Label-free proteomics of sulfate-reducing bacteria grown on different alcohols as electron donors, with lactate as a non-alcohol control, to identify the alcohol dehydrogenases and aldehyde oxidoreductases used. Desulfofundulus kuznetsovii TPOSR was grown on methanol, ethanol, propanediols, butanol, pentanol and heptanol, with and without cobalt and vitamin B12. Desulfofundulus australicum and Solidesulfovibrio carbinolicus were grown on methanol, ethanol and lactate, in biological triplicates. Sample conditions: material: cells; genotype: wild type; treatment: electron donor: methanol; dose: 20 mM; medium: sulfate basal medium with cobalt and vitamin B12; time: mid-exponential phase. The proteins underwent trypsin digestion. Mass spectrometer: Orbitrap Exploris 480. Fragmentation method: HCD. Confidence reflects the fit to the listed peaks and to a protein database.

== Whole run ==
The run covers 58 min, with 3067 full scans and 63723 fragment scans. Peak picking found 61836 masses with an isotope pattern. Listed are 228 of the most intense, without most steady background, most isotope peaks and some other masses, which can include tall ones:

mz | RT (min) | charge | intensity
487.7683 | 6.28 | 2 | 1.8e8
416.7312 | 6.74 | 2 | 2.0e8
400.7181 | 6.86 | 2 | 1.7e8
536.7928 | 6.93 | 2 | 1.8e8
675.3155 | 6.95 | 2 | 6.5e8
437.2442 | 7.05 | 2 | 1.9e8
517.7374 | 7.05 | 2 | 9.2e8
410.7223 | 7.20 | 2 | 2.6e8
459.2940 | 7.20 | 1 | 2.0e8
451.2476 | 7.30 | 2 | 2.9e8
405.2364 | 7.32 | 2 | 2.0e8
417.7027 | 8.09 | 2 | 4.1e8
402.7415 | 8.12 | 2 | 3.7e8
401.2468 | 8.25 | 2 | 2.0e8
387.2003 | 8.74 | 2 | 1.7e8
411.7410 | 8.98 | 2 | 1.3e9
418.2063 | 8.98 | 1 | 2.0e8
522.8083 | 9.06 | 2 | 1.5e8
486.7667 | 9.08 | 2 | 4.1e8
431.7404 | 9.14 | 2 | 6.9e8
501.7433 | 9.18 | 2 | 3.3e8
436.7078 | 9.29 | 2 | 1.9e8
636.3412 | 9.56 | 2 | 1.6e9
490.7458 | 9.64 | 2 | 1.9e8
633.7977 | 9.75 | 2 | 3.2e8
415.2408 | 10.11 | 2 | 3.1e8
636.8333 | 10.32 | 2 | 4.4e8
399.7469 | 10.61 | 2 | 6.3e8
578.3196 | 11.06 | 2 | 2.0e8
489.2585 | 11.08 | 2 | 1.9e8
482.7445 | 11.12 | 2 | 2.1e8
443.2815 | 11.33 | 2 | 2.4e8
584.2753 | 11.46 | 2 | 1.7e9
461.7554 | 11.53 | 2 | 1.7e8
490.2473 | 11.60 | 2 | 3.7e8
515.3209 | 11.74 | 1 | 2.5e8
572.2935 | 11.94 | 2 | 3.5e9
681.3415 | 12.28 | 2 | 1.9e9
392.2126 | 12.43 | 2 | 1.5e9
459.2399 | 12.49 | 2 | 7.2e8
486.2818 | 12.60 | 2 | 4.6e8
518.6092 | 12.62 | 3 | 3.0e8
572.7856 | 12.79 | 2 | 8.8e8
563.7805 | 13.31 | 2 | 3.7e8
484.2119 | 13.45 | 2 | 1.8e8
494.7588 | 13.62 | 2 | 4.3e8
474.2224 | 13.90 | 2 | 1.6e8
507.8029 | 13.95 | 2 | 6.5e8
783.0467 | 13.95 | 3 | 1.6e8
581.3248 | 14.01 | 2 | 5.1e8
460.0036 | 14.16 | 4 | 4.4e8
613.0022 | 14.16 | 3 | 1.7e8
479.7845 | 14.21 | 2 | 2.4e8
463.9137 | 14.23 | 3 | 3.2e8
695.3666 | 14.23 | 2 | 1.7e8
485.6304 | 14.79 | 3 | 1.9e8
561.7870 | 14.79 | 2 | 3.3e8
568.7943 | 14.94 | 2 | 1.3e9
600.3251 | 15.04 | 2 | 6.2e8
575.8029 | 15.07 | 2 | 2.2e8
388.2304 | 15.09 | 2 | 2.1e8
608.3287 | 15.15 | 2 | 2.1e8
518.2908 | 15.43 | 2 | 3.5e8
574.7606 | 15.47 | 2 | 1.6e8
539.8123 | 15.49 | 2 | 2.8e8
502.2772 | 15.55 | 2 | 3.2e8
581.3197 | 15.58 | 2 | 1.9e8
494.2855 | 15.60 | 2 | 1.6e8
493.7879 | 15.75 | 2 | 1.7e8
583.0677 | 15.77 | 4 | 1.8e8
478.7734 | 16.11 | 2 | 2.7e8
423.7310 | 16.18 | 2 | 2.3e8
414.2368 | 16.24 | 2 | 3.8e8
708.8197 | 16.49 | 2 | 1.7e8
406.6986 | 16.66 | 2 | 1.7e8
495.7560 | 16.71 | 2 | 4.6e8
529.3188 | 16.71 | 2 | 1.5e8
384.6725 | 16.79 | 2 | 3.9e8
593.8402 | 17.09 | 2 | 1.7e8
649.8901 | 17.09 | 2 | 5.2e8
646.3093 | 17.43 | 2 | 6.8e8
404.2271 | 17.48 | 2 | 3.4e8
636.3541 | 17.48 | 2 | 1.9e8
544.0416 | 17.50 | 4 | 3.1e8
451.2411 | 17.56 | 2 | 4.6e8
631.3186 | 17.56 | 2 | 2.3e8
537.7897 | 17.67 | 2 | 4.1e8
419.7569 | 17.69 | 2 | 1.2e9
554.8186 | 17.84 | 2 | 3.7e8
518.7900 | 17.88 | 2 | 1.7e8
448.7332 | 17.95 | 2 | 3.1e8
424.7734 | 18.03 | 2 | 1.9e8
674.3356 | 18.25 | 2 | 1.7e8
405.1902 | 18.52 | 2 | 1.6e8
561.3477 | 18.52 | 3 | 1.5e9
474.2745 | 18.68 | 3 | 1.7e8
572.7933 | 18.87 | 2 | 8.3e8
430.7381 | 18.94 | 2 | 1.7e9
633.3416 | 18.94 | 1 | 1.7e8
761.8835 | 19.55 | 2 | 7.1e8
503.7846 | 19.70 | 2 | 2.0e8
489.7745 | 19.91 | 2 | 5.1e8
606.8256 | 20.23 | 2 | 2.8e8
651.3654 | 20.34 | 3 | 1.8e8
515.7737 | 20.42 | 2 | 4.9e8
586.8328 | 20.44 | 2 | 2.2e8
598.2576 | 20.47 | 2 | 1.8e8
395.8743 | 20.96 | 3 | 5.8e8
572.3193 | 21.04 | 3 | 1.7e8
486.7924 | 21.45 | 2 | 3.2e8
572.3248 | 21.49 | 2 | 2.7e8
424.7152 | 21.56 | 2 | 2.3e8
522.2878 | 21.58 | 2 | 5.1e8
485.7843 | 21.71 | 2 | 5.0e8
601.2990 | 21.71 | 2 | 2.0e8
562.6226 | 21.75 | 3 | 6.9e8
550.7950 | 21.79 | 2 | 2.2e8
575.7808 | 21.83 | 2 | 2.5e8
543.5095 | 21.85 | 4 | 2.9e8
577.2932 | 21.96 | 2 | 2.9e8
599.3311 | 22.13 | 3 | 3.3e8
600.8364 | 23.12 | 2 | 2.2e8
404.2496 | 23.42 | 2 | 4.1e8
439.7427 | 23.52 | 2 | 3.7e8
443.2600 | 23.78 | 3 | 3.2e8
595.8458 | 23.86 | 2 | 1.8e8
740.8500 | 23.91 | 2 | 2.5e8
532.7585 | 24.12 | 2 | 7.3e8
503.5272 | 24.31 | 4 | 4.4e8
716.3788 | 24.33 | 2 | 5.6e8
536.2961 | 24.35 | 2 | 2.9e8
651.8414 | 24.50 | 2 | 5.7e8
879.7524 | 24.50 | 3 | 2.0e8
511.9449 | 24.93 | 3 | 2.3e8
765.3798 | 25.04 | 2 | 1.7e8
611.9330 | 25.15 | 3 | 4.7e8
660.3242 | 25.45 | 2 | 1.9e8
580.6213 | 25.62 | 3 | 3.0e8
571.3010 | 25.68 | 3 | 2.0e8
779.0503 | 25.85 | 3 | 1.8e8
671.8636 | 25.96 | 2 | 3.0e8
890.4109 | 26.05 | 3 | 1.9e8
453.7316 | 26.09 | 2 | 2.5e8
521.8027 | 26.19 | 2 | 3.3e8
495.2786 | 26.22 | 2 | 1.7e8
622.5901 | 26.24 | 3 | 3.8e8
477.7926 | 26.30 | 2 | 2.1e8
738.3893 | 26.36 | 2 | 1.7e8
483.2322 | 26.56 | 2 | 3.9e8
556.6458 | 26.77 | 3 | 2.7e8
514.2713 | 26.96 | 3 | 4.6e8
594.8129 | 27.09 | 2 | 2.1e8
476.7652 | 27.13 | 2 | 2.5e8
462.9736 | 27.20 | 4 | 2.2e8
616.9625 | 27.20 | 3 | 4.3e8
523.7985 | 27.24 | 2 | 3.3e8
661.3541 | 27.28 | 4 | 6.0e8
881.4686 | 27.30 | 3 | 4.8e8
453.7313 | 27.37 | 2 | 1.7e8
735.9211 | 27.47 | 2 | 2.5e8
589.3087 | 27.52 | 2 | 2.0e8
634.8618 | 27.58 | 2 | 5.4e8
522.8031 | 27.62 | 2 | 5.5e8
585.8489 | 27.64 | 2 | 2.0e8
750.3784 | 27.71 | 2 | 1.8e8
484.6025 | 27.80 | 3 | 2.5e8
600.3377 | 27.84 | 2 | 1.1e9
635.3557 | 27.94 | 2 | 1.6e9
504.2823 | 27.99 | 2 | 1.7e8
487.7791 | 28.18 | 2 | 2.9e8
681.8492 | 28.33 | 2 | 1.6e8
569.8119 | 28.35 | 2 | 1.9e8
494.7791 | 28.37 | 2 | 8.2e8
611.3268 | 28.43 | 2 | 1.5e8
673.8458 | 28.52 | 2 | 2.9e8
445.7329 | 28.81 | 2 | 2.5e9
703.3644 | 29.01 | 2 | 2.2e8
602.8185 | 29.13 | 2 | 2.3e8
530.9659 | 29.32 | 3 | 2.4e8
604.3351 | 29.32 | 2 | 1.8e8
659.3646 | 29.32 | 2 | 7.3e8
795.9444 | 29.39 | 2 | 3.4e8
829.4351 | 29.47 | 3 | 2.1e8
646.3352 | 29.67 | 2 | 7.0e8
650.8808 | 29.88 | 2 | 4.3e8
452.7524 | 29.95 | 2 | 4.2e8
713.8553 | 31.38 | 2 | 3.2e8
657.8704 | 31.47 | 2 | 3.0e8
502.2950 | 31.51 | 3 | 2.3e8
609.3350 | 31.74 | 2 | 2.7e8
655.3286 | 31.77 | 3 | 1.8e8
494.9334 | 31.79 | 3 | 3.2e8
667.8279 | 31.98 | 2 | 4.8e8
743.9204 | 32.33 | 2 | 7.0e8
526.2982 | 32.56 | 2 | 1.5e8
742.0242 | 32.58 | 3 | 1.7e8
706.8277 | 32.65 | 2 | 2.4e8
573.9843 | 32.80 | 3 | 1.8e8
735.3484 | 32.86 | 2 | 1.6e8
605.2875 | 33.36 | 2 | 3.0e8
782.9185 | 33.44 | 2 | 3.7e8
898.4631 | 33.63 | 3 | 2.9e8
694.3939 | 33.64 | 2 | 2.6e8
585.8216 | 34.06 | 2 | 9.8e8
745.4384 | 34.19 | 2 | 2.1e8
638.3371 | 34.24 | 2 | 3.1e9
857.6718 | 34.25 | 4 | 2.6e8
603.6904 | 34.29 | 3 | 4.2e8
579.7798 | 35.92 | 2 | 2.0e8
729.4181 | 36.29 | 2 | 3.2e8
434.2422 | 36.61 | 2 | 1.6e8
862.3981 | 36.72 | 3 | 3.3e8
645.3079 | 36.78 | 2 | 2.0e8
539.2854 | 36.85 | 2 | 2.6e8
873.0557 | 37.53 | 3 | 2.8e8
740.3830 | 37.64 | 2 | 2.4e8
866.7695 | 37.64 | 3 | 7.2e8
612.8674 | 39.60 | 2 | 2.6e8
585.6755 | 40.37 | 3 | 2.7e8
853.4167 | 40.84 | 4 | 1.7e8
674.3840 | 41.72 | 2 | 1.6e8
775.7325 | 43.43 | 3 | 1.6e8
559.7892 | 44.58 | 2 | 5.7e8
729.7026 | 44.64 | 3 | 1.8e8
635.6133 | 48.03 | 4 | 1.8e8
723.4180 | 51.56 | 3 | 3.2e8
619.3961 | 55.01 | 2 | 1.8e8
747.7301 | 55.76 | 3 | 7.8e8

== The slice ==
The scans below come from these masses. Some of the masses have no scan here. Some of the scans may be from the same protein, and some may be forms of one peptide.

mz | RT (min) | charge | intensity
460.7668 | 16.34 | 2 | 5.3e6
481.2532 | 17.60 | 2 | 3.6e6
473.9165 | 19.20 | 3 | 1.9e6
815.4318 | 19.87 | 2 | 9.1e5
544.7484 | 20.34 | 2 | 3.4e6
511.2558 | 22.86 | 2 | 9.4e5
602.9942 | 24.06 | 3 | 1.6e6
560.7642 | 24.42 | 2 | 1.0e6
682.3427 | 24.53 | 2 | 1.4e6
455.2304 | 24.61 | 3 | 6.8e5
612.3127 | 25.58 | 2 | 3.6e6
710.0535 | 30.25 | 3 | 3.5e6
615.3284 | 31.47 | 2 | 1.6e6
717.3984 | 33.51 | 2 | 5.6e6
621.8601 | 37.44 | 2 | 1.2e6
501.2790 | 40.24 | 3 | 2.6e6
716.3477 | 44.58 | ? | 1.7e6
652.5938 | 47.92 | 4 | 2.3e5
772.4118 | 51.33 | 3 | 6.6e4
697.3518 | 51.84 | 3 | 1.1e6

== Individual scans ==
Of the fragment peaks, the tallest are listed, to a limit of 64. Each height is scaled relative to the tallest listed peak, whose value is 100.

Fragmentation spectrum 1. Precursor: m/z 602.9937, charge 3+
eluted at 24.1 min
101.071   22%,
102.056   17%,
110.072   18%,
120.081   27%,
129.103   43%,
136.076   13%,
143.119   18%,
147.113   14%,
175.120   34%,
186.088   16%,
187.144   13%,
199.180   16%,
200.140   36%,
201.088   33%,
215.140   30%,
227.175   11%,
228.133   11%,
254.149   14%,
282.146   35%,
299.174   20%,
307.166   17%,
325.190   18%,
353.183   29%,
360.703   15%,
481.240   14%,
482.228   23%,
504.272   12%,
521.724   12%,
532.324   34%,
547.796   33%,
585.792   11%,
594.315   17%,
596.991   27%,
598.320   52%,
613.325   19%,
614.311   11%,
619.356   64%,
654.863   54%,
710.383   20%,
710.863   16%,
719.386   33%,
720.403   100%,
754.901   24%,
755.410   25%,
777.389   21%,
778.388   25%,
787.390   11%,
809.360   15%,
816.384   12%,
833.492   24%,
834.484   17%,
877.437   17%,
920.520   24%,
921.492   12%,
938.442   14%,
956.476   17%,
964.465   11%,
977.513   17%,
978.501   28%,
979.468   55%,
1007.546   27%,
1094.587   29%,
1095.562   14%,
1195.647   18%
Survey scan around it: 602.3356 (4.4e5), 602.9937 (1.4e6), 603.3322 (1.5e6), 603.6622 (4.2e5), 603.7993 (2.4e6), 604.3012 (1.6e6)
Peak assignments:
mz,ion
175.12,y1
532.32,y5
619.36,y6
720.40,y7
360.70,y7++
833.49,y8
920.52,y9
1007.55,y10
1094.59,y11
547.80,y11++
1195.65,y12
598.32,y12++
654.86,y13++
719.39,y14++
754.90,y15++
186.09,b2
299.17,b3
710.38,y14-H2O++
710.86,y14-NH3++
282.15,b3-NH3
353.18,b4-NH3
481.24,b5-H2O
482.23,b5-NH3
956.48,b10-H2O
101.07,a1
596.99,precursor-H2O+++
187.14,int(LT-CO)
200.14,int(AK)
201.09,int(AE)
215.14,int(LT)
102.06,immonium E
755.41,y15++ iso1
Rank 1: QGLAELTSSSLTSGTAKR - confident, 99%
From: Peptidase M16 (C3Y92_12385, A0A4P6HLB9, Solidesulfovibrio carbinolicus)

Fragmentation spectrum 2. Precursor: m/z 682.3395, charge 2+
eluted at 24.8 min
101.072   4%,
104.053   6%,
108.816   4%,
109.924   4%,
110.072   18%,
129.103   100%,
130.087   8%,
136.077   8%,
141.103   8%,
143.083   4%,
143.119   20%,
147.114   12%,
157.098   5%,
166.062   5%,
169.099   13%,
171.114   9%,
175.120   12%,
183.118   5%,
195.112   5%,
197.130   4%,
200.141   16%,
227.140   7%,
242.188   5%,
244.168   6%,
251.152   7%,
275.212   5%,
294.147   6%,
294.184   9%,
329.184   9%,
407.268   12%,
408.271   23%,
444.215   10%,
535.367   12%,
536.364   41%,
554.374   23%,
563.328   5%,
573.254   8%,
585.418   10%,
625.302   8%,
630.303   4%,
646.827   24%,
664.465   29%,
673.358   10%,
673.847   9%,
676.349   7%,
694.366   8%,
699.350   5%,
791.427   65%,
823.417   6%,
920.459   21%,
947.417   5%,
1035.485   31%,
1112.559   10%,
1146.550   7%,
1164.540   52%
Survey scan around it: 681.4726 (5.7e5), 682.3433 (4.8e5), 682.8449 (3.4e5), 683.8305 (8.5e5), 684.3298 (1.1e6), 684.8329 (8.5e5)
Peak assignments:
mz,ion
175.12,y1
563.33,y5
694.37,y6
791.43,y7
920.46,y8
1035.49,y9
1164.54,y10
646.83,y11++
200.14,b2
329.18,b3
444.22,b4
573.25,b5
104.05,immonium M
Rank 1: AKEDEPMGLAFR - confident, 99%
From: Peptidase M16 (C3Y92_12385, A0A4P6HLB9, Solidesulfovibrio carbinolicus)

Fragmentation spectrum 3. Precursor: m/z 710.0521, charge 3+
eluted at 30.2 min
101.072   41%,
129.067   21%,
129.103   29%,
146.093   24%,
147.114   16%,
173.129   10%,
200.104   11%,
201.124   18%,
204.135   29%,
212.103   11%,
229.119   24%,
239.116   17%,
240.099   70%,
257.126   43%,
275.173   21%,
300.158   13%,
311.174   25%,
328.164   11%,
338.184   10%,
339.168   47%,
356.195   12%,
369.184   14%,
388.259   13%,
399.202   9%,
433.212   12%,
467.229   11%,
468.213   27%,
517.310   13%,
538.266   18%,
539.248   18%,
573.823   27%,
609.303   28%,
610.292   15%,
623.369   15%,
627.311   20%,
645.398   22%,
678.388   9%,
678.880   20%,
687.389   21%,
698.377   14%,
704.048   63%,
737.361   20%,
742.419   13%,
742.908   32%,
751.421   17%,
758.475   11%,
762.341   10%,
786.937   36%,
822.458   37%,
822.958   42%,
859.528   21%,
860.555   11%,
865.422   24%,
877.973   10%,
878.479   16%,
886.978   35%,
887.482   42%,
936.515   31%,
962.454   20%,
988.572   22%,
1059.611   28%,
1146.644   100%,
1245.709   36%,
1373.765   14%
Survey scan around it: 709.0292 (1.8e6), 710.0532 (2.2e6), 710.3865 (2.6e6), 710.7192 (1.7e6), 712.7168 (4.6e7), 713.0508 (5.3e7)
Peak assignments:
mz,ion
147.11,y1
204.14,y2
275.17,y3
388.26,y4
645.40,y6
758.48,y7
859.53,y8
988.57,y9
1059.61,y10
1146.64,y11
573.82,y11++
1245.71,y12
1373.77,y13
687.39,y13++
751.42,y14++
786.94,y15++
822.46,y16++
886.98,y17++
936.52,y18++
257.13,b2
356.20,b3
627.31,b6
129.10,y1-H2O
678.39,y13-H2O++
678.88,y13-NH3++
742.42,y14-H2O++
742.91,y14-NH3++
877.97,y17-H2O++
239.12,b2-H2O
240.10,b2-NH3
338.18,b3-H2O
339.17,b3-NH3
467.23,b4-H2O
468.21,b4-NH3
538.27,b5-H2O
539.25,b5-NH3
609.30,b6-H2O
610.29,b6-NH3
737.36,b7-H2O
865.42,b8-H2O
101.07,a1
704.05,precursor-H2O+++
129.07,int(AG)
200.10,int(AQ)
201.12,int(VE-CO)
229.12,int(VE)
300.16,int(VEA)
328.16,int(AQQ)
399.20,int(AAQQ)
822.96,y16++ iso1
878.48,y17-H2O++ iso1
887.48,y17++ iso1
Rank 1: QQVEAAQQVSAETLKELAGK - confident, 99%
From: Peptidase M16 (C3Y92_12385, A0A4P6HLB9, Solidesulfovibrio carbinolicus)

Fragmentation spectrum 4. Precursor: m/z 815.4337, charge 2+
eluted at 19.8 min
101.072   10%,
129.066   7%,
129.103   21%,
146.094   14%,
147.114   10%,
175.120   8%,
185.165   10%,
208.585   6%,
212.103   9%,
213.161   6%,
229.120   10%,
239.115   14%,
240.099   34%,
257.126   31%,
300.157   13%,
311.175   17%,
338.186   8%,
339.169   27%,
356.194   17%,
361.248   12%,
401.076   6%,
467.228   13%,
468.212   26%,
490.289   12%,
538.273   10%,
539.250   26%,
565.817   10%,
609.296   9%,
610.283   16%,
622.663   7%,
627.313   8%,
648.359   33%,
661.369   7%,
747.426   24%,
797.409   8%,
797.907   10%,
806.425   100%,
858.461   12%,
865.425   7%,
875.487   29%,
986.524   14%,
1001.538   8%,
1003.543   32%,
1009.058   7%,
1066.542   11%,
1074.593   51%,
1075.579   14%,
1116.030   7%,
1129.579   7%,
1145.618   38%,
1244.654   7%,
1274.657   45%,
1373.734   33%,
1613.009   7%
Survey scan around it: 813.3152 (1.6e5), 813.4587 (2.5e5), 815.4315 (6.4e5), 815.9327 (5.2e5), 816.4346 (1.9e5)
Against scan 3, this peptide measures about 498.28 Da lighter. The peaks in common include scan 3's b2, b3, b6 and y1. Moved by the same mass: scan 3's y8 to 361.25 (y3 here), y9 to 490.29 (y4 here), y11 to 648.36 (y6 here), y12 to 747.43 (y7 here), y13 to 875.49 (y8 here).
Peak assignments:
mz,ion
147.11,y1
361.25,y3
490.29,y4
648.36,y6
747.43,y7
875.49,y8
1003.54,y9
1074.59,y10
1145.62,y11
1274.66,y12
1373.73,y13
257.13,b2
356.19,b3
627.31,b6
129.10,y1-H2O
858.46,y8-NH3
986.52,y9-NH3
239.12,b2-H2O
240.10,b2-NH3
338.19,b3-H2O
339.17,b3-NH3
467.23,b4-H2O
468.21,b4-NH3
539.25,b5-NH3
609.30,b6-H2O
610.28,b6-NH3
865.43,b8-H2O
101.07,a1
806.43,precursor-H2O++
229.12,int(VE)
300.16,int(VEA)
Rank 1: QQVEAAQQVSAETLK - confident, 99%
From: Peptidase M16 (C3Y92_12385, A0A4P6HLB9, Solidesulfovibrio carbinolicus)

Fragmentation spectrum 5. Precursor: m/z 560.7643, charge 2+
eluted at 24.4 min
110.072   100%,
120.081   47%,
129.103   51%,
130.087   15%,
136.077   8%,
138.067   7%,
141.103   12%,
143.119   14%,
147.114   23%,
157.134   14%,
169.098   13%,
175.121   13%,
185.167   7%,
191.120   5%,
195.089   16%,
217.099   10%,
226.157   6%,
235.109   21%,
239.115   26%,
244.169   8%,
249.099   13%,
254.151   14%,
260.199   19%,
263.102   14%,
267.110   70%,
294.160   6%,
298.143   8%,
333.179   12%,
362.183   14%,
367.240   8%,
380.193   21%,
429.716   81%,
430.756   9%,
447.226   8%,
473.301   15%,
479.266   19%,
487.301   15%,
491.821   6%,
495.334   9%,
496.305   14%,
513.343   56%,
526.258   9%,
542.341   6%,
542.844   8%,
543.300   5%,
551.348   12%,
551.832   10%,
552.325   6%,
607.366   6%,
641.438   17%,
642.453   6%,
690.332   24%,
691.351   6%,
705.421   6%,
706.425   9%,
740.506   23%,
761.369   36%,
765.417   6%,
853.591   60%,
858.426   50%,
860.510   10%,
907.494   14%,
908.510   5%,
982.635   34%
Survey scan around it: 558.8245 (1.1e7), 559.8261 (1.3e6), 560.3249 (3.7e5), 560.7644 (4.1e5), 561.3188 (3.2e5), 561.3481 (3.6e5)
Peak assignments:
mz,ion
147.11,y1
333.18,y3
690.33,y6
761.37,y7
858.43,y8
429.72,y8++
263.10,b2
129.10,y1-H2O
130.09,y1-NH3
235.11,a2
298.14,int(PAE)
526.26,int(PAELD)
120.08,immonium F
Rank 1: FDPAELDGEK - fairly confident, 90%
From: Peptidase M16 (C3Y92_12385, A0A4P6HLB9, Solidesulfovibrio carbinolicus)

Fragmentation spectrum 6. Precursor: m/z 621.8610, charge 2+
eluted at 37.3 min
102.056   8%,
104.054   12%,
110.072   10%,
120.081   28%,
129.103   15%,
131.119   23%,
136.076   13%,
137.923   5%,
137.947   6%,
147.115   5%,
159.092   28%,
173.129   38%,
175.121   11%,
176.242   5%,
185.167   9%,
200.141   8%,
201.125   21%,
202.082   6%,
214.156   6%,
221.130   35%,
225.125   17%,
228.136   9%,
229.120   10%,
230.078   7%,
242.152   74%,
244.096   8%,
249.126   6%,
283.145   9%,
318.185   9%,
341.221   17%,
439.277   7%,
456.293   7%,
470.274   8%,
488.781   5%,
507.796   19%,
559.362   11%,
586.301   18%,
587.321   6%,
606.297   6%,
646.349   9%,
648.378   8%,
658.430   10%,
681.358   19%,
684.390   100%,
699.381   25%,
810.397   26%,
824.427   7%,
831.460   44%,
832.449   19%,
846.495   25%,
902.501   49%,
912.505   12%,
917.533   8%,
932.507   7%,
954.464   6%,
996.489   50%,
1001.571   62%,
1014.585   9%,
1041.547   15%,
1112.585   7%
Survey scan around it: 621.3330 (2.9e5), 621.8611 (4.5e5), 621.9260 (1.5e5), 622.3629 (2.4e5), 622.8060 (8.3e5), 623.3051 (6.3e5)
Peak assignments:
mz,ion
175.12,y1
456.29,y4
684.39,y6
831.46,y7
902.50,y8
1001.57,y9
242.15,b2
341.22,b3
225.13,b2-NH3
214.16,a2
200.14,int(QV-CO)
228.14,int(QV)
318.19,int(VAF)
104.05,immonium M
120.08,immonium F
Rank 1: LQVAFPMPALR - confident, 99%
From: Peptidase M16 (C3Y92_12385, A0A4P6HLB9, Solidesulfovibrio carbinolicus)

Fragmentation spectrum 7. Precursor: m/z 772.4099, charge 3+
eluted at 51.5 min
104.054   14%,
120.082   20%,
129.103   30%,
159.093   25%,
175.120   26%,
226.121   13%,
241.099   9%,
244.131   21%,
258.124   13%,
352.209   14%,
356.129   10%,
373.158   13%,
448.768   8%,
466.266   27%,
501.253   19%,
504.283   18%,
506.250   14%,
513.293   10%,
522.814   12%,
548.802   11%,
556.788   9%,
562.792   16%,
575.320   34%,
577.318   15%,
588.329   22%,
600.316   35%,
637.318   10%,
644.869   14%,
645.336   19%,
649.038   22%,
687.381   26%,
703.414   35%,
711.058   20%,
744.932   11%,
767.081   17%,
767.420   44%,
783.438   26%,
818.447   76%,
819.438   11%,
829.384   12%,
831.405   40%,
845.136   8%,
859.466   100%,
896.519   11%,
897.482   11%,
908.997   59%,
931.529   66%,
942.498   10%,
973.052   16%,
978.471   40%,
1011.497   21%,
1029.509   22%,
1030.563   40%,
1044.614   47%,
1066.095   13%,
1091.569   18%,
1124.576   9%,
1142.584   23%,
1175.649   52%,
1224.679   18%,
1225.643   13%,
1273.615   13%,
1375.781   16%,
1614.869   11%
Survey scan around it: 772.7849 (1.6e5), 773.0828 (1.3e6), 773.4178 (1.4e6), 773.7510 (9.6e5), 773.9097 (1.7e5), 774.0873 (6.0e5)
Peak assignments:
mz,ion
175.12,y1
645.34,y5
831.41,y7
978.47,y8
1091.57,y9
783.44,b7
896.52,b8
448.77,b8++
513.29,b9++
548.80,b10++
577.32,b11++
1224.68,b12
1273.62,y12-NH3
637.32,y12-NH3++
504.28,b9-H2O++
120.08,immonium F
Rank 1: VRADEVLLEAGALFGELQNDR - confident, 99%
From: Peptidase M16 (C3Y92_12385, A0A4P6HLB9, Solidesulfovibrio carbinolicus)
Looks chimeric with: WADKVGGDISIMLLDKASLER/3 at m/z 773.08, with b2 258.12, b4 501.25, y5 575.32, b5 600.32, y6 703.41, y7 818.45, y8 931.53, b10 1029.51, y9 1044.61, y10 1175.65, y12 1375.78

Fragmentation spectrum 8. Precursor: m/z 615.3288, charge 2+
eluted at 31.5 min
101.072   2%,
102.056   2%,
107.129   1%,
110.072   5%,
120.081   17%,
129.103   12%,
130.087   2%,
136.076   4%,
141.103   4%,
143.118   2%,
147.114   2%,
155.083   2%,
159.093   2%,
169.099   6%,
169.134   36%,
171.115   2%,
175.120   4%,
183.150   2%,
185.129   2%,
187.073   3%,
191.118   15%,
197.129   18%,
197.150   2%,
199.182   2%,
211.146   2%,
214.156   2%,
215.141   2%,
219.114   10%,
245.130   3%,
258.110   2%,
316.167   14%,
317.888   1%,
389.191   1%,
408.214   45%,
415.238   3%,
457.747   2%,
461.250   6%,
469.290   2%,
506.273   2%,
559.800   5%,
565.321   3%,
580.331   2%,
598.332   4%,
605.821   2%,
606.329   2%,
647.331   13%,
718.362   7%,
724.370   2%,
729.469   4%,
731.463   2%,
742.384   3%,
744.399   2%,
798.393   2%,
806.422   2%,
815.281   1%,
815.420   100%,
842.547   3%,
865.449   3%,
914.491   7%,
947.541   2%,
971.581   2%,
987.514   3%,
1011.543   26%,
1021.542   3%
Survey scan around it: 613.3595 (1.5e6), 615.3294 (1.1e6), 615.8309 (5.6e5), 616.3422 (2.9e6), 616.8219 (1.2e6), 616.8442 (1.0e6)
Peak assignments:
mz,ion
175.12,y1
461.25,y4
647.33,y5
718.36,y6
815.42,y7
408.21,y7++
914.49,y8
457.75,y8++
1011.54,y9
506.27,y9++
219.11,b2
316.17,b3
415.24,b4
798.39,y7-NH3
565.32,b6-H2O
191.12,a2
606.33,precursor-H2O++
141.10,int(PA-CO)
169.10,int(PA)
169.13,int(PV-CO)
197.13,int(PV)
245.13,int(FP)
101.07,immonium Q
120.08,immonium F
159.09,immonium W
Rank 1: AFPVPAWGQTR - confident, 99%
From: Peptidase M16 (C3Y92_12385, A0A4P6HLB9, Solidesulfovibrio carbinolicus)

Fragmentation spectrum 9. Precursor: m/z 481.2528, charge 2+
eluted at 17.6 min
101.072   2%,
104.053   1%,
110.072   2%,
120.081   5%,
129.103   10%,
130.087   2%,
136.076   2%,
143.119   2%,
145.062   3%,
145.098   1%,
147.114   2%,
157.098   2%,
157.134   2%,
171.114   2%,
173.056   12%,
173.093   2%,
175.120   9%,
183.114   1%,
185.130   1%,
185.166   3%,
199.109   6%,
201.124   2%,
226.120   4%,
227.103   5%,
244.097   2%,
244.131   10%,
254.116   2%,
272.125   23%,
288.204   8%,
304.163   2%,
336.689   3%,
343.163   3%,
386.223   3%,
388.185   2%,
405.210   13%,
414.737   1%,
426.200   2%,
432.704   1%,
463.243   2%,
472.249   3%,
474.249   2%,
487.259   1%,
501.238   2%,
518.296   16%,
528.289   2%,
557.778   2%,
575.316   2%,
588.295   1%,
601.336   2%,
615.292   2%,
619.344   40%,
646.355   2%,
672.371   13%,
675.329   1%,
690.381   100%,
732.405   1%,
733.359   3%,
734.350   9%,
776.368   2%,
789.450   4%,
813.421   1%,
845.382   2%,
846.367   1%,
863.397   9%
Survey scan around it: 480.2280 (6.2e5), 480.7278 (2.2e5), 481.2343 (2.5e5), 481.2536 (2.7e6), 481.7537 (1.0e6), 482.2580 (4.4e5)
Peak assignments:
mz,ion
175.12,y1
304.16,y2
405.21,y3
518.30,y4
619.34,y5
690.38,y6
789.45,y7
173.06,b2
272.13,b3
343.16,b4
388.19,y3-NH3
601.34,y5-H2O
672.37,y6-H2O
336.69,y6-H2O++
386.22,y7-H2O++
414.74,y8-H2O++
254.12,b3-H2O
426.20,b5-H2O
145.06,a2
244.13,a3
472.25,precursor-H2O++
129.10,int(GV-CO)
143.12,int(VA-CO)
145.10,int(AT-CO)
157.10,int(GV)
171.11,int(VA)
173.09,int(AT)
Rank 1: DGVATLTER - confident, 99%
From: Peptidase M16 (C3Y92_12385, A0A4P6HLB9, Solidesulfovibrio carbinolicus)

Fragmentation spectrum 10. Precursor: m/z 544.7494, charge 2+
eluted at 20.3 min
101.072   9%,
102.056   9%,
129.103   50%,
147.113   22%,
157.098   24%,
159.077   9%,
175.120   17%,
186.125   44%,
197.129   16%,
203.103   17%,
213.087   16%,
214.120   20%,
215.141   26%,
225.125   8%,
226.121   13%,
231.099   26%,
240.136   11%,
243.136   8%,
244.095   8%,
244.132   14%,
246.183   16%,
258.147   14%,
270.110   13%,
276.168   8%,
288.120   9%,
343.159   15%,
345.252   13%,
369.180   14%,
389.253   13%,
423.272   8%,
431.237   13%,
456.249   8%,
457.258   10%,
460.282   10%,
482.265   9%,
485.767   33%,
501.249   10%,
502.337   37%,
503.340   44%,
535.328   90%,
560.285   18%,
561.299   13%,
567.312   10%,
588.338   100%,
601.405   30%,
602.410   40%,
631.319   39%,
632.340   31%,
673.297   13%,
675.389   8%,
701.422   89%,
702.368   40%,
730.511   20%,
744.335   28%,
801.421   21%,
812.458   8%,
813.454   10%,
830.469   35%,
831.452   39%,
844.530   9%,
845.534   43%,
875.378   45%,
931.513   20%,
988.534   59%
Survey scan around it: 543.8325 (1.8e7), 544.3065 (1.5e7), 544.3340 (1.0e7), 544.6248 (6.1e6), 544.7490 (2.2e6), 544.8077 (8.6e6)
Peak assignments:
mz,ion
175.12,y1
501.25,y3
673.30,y5
744.34,y6
875.38,y7
214.12,b2
186.13,a2
Rank 1: NVMAGDYYR - fairly confident, 90%
From: Peptidase M16 (C3Y92_12385, A0A4P6HLB9, Solidesulfovibrio carbinolicus)
Looks chimeric with: VGTELGADVVK/2 at m/z 544.31, with y1 147.11, b2 157.10, y2 246.18, b3 258.15, y3 345.25, y4 460.28, y6 588.34, y7 701.42, y8 830.47, y9 931.51, y10 988.53

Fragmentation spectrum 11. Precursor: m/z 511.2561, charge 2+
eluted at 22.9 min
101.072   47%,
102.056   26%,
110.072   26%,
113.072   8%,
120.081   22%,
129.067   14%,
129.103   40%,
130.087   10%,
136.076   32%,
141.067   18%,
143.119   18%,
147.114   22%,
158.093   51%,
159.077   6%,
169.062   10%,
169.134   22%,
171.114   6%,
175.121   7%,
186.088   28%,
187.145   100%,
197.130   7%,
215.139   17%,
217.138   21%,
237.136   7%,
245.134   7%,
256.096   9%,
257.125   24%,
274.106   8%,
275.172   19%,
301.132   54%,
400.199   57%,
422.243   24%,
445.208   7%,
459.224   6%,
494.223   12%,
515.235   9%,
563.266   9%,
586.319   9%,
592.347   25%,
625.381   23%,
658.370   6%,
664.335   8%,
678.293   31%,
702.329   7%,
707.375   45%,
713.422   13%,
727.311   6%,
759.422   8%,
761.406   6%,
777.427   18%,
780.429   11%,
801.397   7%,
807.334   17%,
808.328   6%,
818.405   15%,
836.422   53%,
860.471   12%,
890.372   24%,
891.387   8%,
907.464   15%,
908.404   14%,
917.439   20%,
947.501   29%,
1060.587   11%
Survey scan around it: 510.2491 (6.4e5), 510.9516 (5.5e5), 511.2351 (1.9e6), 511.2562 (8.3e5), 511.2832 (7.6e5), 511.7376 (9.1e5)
Peak assignments:
mz,ion
147.11,y1
275.17,y3
422.24,y4
592.35,y6
707.38,y7
836.42,y8
907.46,y9
186.09,b2
129.10,y1-H2O
130.09,y1-NH3
818.41,y8-H2O
169.06,b2-NH3
158.09,a2
102.06,immonium E
120.08,immonium F
Rank 1: NAEDGLFGAK - confident, 99%
From: Peptidase M16 (C3Y92_12385, A0A4P6HLB9, Solidesulfovibrio carbinolicus)
Looks chimeric with: TLGAQISTTGHFAVK/3 at m/z 510.95, with b2 215.14, y6 658.37, y7 759.42, y8 860.47, y9 947.50, y10 1060.59

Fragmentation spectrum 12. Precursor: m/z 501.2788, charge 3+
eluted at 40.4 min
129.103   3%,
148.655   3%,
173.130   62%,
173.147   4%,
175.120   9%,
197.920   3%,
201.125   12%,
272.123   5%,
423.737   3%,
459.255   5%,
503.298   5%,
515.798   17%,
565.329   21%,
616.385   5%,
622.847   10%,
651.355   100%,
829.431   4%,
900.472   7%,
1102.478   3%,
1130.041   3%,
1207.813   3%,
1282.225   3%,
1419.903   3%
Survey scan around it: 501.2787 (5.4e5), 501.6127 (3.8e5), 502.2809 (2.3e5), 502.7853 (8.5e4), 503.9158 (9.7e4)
Peak assignments:
mz,ion
175.12,y1
423.74,y7++
459.26,y8++
515.80,y9++
565.33,y10++
622.85,y11++
651.36,y12++
201.13,b2
829.43,y7-NH3
900.47,y8-NH3
173.13,a2
Rank 1: SLGDVIAAAFRPER - confident, 99%
From: Peptidase M16 (C3Y92_12385, A0A4P6HLB9, Solidesulfovibrio carbinolicus)

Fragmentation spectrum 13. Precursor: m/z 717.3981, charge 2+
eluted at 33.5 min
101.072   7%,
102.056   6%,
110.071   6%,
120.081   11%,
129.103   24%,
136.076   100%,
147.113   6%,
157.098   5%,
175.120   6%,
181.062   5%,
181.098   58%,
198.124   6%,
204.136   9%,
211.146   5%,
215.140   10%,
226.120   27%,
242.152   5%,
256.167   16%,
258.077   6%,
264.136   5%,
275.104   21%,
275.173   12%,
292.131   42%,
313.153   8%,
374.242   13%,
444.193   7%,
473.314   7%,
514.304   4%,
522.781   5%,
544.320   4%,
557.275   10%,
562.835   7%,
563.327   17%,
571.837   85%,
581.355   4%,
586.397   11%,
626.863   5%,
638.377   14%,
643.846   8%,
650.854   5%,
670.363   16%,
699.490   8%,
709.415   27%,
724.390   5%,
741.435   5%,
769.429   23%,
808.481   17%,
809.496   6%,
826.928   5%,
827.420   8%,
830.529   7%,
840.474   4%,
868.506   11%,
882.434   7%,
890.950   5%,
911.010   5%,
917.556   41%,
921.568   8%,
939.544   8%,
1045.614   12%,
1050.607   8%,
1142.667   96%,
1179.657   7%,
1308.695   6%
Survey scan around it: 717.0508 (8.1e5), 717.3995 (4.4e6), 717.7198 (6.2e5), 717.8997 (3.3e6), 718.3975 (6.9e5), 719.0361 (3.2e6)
Peak assignments:
mz,ion
147.11,y1
204.14,y2
275.17,y3
374.24,y4
473.31,y5
586.40,y6
830.53,y8
917.56,y9
1045.61,y10
1142.67,y11
571.84,y11++
292.13,b2
129.10,y1-H2O
514.30,y10-H2O++
562.84,y11-H2O++
563.33,y11-NH3++
626.86,y12-H2O++
275.10,b2-NH3
264.14,a2
198.12,int(QP-CO)
226.12,int(QP)
313.15,int(PQS)
444.19,int(PQSM)
557.28,int(PQSML)
670.36,int(PQSMLL)
101.07,immonium Q
136.08,immonium Y
Rank 1: YQPQSMLLVVAGK - confident, 99%
From: Peptidase M16 (C3Y92_12385, A0A4P6HLB9, Solidesulfovibrio carbinolicus)

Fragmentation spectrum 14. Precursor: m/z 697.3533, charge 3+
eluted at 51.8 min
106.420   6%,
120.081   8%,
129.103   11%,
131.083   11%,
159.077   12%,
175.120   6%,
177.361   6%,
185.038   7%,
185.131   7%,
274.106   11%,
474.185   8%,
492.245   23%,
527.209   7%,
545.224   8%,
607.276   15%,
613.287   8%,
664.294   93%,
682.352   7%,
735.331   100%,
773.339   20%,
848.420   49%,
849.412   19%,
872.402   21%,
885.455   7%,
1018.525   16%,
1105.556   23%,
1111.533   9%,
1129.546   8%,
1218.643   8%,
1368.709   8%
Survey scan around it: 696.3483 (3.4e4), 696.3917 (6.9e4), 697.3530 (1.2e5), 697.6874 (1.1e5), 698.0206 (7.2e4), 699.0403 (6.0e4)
Peak assignments:
mz,ion
175.12,y1
492.25,y4
607.28,y5
664.29,y6
735.33,y7
848.42,y8
1018.53,y10
1105.56,y11
1218.64,y12
159.08,b2
274.11,b3
474.19,b5
545.22,b6
773.34,b8
872.40,b9
1129.55,b12
527.21,b6-H2O
1111.53,b12-H2O
131.08,a2
185.13,int(AL)
Rank 1: SADEAALDVLSGLLAGDETSR - confident, 99%
From: Peptidase M16 (C3Y92_12385, A0A4P6HLB9, Solidesulfovibrio carbinolicus)

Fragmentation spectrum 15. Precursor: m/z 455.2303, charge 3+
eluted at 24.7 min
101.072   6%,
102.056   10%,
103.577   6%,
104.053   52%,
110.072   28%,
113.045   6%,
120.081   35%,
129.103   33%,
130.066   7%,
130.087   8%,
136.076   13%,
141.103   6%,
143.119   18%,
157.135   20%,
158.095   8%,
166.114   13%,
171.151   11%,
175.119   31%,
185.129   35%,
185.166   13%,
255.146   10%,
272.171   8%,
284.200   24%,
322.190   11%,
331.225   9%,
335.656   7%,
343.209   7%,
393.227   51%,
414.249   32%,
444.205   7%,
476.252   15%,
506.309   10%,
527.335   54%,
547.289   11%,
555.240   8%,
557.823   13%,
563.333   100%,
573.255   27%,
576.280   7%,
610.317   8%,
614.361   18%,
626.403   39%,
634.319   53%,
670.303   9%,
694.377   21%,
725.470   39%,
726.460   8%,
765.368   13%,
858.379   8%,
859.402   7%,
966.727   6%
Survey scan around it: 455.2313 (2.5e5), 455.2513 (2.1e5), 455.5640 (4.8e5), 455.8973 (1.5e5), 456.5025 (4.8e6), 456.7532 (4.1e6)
The same neutral mass as scan 2, at another charge and at about the same time. The peaks in common include that scan's b4, b5, y1, y5 and y6.
Peak assignments:
mz,ion
175.12,y1
322.19,y2
393.23,y3
506.31,y4
563.33,y5
694.38,y6
444.21,b4
573.26,b5
670.30,b6
335.66,b6++
858.38,b8
158.10,y1-NH3
555.24,b5-H2O
102.06,immonium E
104.05,immonium M
120.08,immonium F
Rank 1: AKEDEPMGLAFR - confident, 99%
From: Peptidase M16 (C3Y92_12385, A0A4P6HLB9, Solidesulfovibrio carbinolicus)

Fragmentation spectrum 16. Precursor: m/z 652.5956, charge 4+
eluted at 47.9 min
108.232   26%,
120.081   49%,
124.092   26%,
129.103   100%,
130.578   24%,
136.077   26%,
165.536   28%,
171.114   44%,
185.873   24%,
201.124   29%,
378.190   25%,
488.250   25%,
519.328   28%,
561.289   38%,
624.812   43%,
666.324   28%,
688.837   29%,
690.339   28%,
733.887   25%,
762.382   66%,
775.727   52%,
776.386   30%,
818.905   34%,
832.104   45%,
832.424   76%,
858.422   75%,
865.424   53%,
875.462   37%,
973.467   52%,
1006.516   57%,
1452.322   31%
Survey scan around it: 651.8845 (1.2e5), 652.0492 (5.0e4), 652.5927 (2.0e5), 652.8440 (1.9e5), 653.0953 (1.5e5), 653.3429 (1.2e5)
Peak assignments:
mz,ion
561.29,y5
690.34,y6
858.42,y8
624.81,y11++
688.84,y13++
762.38,y14++
818.91,y15++
832.10,y23+++
171.11,b2
875.46,b16++
129.10,y1-H2O
488.25,int(KFDP)
120.08,immonium F
Rank 1: LGLDVVKDMIFGAKFDPAELDGEK - fairly confident, 90%
From: Peptidase M16 (C3Y92_12385, A0A4P6HLB9, Solidesulfovibrio carbinolicus)

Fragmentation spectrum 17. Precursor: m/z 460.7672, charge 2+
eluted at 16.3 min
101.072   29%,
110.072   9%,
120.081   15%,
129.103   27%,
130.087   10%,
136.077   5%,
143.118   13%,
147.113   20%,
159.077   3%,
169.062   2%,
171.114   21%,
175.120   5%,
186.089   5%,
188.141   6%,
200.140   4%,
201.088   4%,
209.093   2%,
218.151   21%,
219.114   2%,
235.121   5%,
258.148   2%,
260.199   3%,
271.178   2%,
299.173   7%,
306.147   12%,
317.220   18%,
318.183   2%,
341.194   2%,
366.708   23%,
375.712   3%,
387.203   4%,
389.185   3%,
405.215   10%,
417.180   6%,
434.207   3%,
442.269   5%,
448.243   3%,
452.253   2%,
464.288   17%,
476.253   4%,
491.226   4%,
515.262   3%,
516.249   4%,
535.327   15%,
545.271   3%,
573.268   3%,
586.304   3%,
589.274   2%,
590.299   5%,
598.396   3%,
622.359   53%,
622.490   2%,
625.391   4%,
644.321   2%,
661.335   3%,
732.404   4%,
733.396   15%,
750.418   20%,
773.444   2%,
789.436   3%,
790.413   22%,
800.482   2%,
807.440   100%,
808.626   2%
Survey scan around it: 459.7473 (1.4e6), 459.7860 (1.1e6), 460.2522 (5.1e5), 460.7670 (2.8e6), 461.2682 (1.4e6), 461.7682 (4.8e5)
Peak assignments:
mz,ion
147.11,y1
218.15,y2
317.22,y3
464.29,y4
535.33,y5
622.36,y6
750.42,y7
375.71,y7++
807.44,y8
171.11,b2
299.17,b3
129.10,y1-H2O
130.09,y1-NH3
200.14,y2-H2O
732.40,y7-H2O
733.40,y7-NH3
366.71,y7-H2O++
789.44,y8-H2O
790.41,y8-NH3
586.30,b6-H2O
143.12,a2
271.18,a3
452.25,precursor-NH3++
159.08,int(SA)
186.09,int(GQ)
219.11,int(AF)
306.15,int(SAF)
318.18,int(AFV)
405.22,int(SAFV)
434.21,int(QSAF)
101.07,immonium Q
120.08,immonium F
Rank 1: LGQSAFVAK - confident, 99%
From: Peptidase M16 (C3Y92_12385, A0A4P6HLB9, Solidesulfovibrio carbinolicus)

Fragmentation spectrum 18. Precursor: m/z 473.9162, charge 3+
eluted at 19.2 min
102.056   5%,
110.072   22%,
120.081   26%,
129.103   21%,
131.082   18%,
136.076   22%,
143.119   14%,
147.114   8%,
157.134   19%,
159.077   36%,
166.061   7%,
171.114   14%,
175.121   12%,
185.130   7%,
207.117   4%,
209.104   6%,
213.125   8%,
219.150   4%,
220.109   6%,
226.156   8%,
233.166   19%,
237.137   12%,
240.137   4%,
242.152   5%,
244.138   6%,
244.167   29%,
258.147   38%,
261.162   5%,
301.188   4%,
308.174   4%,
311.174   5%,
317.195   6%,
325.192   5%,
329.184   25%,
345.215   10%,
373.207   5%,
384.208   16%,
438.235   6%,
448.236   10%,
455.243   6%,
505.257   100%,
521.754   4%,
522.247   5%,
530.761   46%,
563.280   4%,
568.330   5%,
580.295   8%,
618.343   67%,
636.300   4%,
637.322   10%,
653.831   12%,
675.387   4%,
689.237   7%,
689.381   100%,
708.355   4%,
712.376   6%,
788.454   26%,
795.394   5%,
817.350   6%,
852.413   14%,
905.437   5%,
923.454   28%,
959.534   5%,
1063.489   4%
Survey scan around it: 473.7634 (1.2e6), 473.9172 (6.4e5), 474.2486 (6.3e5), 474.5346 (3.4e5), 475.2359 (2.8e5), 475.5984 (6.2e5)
Peak assignments:
mz,ion
147.11,y1
244.17,y2
345.22,y3
637.32,y5
708.36,y6
795.39,y7
852.41,y8
923.45,y9
530.76,y10++
580.30,y11++
653.83,y12++
261.16,b2
568.33,b5
712.38,b7
129.10,y1-H2O
226.16,y2-H2O
905.44,y9-H2O
521.75,y10-H2O++
522.25,y10-NH3++
233.17,a2
308.17,int(VHA)
384.21,int(FVH)
455.24,int(FVHA)
102.06,immonium E
110.07,immonium H
120.08,immonium F
136.08,immonium Y
Rank 1: LFVHAGSAYETPK - confident, 99%
From: Peptidase M16 (C3Y92_12385, A0A4P6HLB9, Solidesulfovibrio carbinolicus)
Looks chimeric with: SAVALGMAAR/2 at m/z 473.76, with b2 159.08, y1 175.12, b3 258.15, y3 317.20, b4 329.18, y4 448.24, y5 505.26, y6 618.34, y7 689.38, y8 788.45

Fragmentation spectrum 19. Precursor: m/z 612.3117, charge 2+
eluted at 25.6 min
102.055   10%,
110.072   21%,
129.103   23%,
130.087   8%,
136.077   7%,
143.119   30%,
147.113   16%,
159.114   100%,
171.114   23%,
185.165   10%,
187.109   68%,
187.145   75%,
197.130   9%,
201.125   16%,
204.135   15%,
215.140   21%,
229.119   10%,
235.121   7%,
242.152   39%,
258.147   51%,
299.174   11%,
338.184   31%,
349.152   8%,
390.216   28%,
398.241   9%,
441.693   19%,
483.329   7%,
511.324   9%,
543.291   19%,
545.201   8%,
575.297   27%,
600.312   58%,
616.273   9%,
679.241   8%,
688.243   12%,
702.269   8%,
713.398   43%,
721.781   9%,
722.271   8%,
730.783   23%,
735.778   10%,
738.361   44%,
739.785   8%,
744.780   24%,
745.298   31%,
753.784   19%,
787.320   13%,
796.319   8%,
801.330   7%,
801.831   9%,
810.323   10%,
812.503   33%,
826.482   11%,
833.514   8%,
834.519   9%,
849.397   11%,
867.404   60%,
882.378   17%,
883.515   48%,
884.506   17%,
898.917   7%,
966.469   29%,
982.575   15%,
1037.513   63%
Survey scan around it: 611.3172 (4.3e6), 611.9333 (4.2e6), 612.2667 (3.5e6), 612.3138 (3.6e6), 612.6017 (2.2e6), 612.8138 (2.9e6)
Peak assignments:
mz,ion
147.11,y1
204.14,y2
390.22,y3
575.30,y5
738.36,y6
867.40,y7
966.47,y8
1037.51,y9
187.11,b2
258.15,b3
129.10,y1-H2O
130.09,y1-NH3
849.40,y7-H2O
159.11,a2
349.15,int(YGQ)
102.06,immonium E
136.08,immonium Y
Rank 1: SVAVEYGQWGK - confident, 99%
From: Peptidase M16 (C3Y92_12385, A0A4P6HLB9, Solidesulfovibrio carbinolicus)
Looks chimeric with: GAIVGIIGPNGAGK/2 at m/z 612.36, with b3 242.15, b5 398.24, b6 511.32, y6 543.29, y7 600.31, y8 713.40, y9 826.48, y11 982.58

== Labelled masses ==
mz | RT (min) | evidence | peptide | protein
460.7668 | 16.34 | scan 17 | LGQSAFVAK | Peptidase M16 (A0A4P6HLB9)
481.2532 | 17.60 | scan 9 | DGVATLTER | Peptidase M16 (A0A4P6HLB9)
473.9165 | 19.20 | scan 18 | LFVHAGSAYETPK | Peptidase M16 (A0A4P6HLB9)
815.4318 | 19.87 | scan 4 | QQVEAAQQVSAETLK | Peptidase M16 (A0A4P6HLB9)
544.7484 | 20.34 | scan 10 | NVMAGDYYR | Peptidase M16 (A0A4P6HLB9)
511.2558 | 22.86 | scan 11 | NAEDGLFGAK | Peptidase M16 (A0A4P6HLB9)
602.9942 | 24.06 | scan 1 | QGLAELTSSSLTSGTAKR | Peptidase M16 (A0A4P6HLB9)
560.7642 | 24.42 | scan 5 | FDPAELDGEK | Peptidase M16 (A0A4P6HLB9)
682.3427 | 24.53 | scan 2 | AKEDEPMGLAFR | Peptidase M16 (A0A4P6HLB9)
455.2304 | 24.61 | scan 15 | AKEDEPMGLAFR | Peptidase M16 (A0A4P6HLB9)
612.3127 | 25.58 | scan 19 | SVAVEYGQWGK | Peptidase M16 (A0A4P6HLB9)
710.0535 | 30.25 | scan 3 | QQVEAAQQVSAETLKELAGK | Peptidase M16 (A0A4P6HLB9)
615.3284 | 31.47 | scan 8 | AFPVPAWGQTR | Peptidase M16 (A0A4P6HLB9)
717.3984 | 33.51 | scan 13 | YQPQSMLLVVAGK | Peptidase M16 (A0A4P6HLB9)
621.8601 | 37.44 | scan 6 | LQVAFPMPALR | Peptidase M16 (A0A4P6HLB9)
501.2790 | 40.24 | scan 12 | SLGDVIAAAFRPER | Peptidase M16 (A0A4P6HLB9)
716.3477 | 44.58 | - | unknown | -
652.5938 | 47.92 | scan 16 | LGLDVVKDMIFGAKFDPAELDGEK | Peptidase M16 (A0A4P6HLB9)
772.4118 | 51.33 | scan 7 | VRADEVLLEAGALFGELQNDR | Peptidase M16 (A0A4P6HLB9)
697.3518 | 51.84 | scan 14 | SADEAALDVLSGLLAGDETSR | Peptidase M16 (A0A4P6HLB9)

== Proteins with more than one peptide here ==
- Scans 1, 2, 3, 4, 5, 6, 7, 8, 9, 10, 11, 12, 13, 14, 15, 16, 17, 18 and 19: 18 peptides of Peptidase M16 (C3Y92_12385, A0A4P6HLB9, Solidesulfovibrio carbinolicus). These scans cover residues 52-64, 121-144, 203-236, 253-263, 266-297, 366-375, 412-425, 512-529, 599-610, 627-635, 684-703, 806-814 and 841-860 of its 874 residues.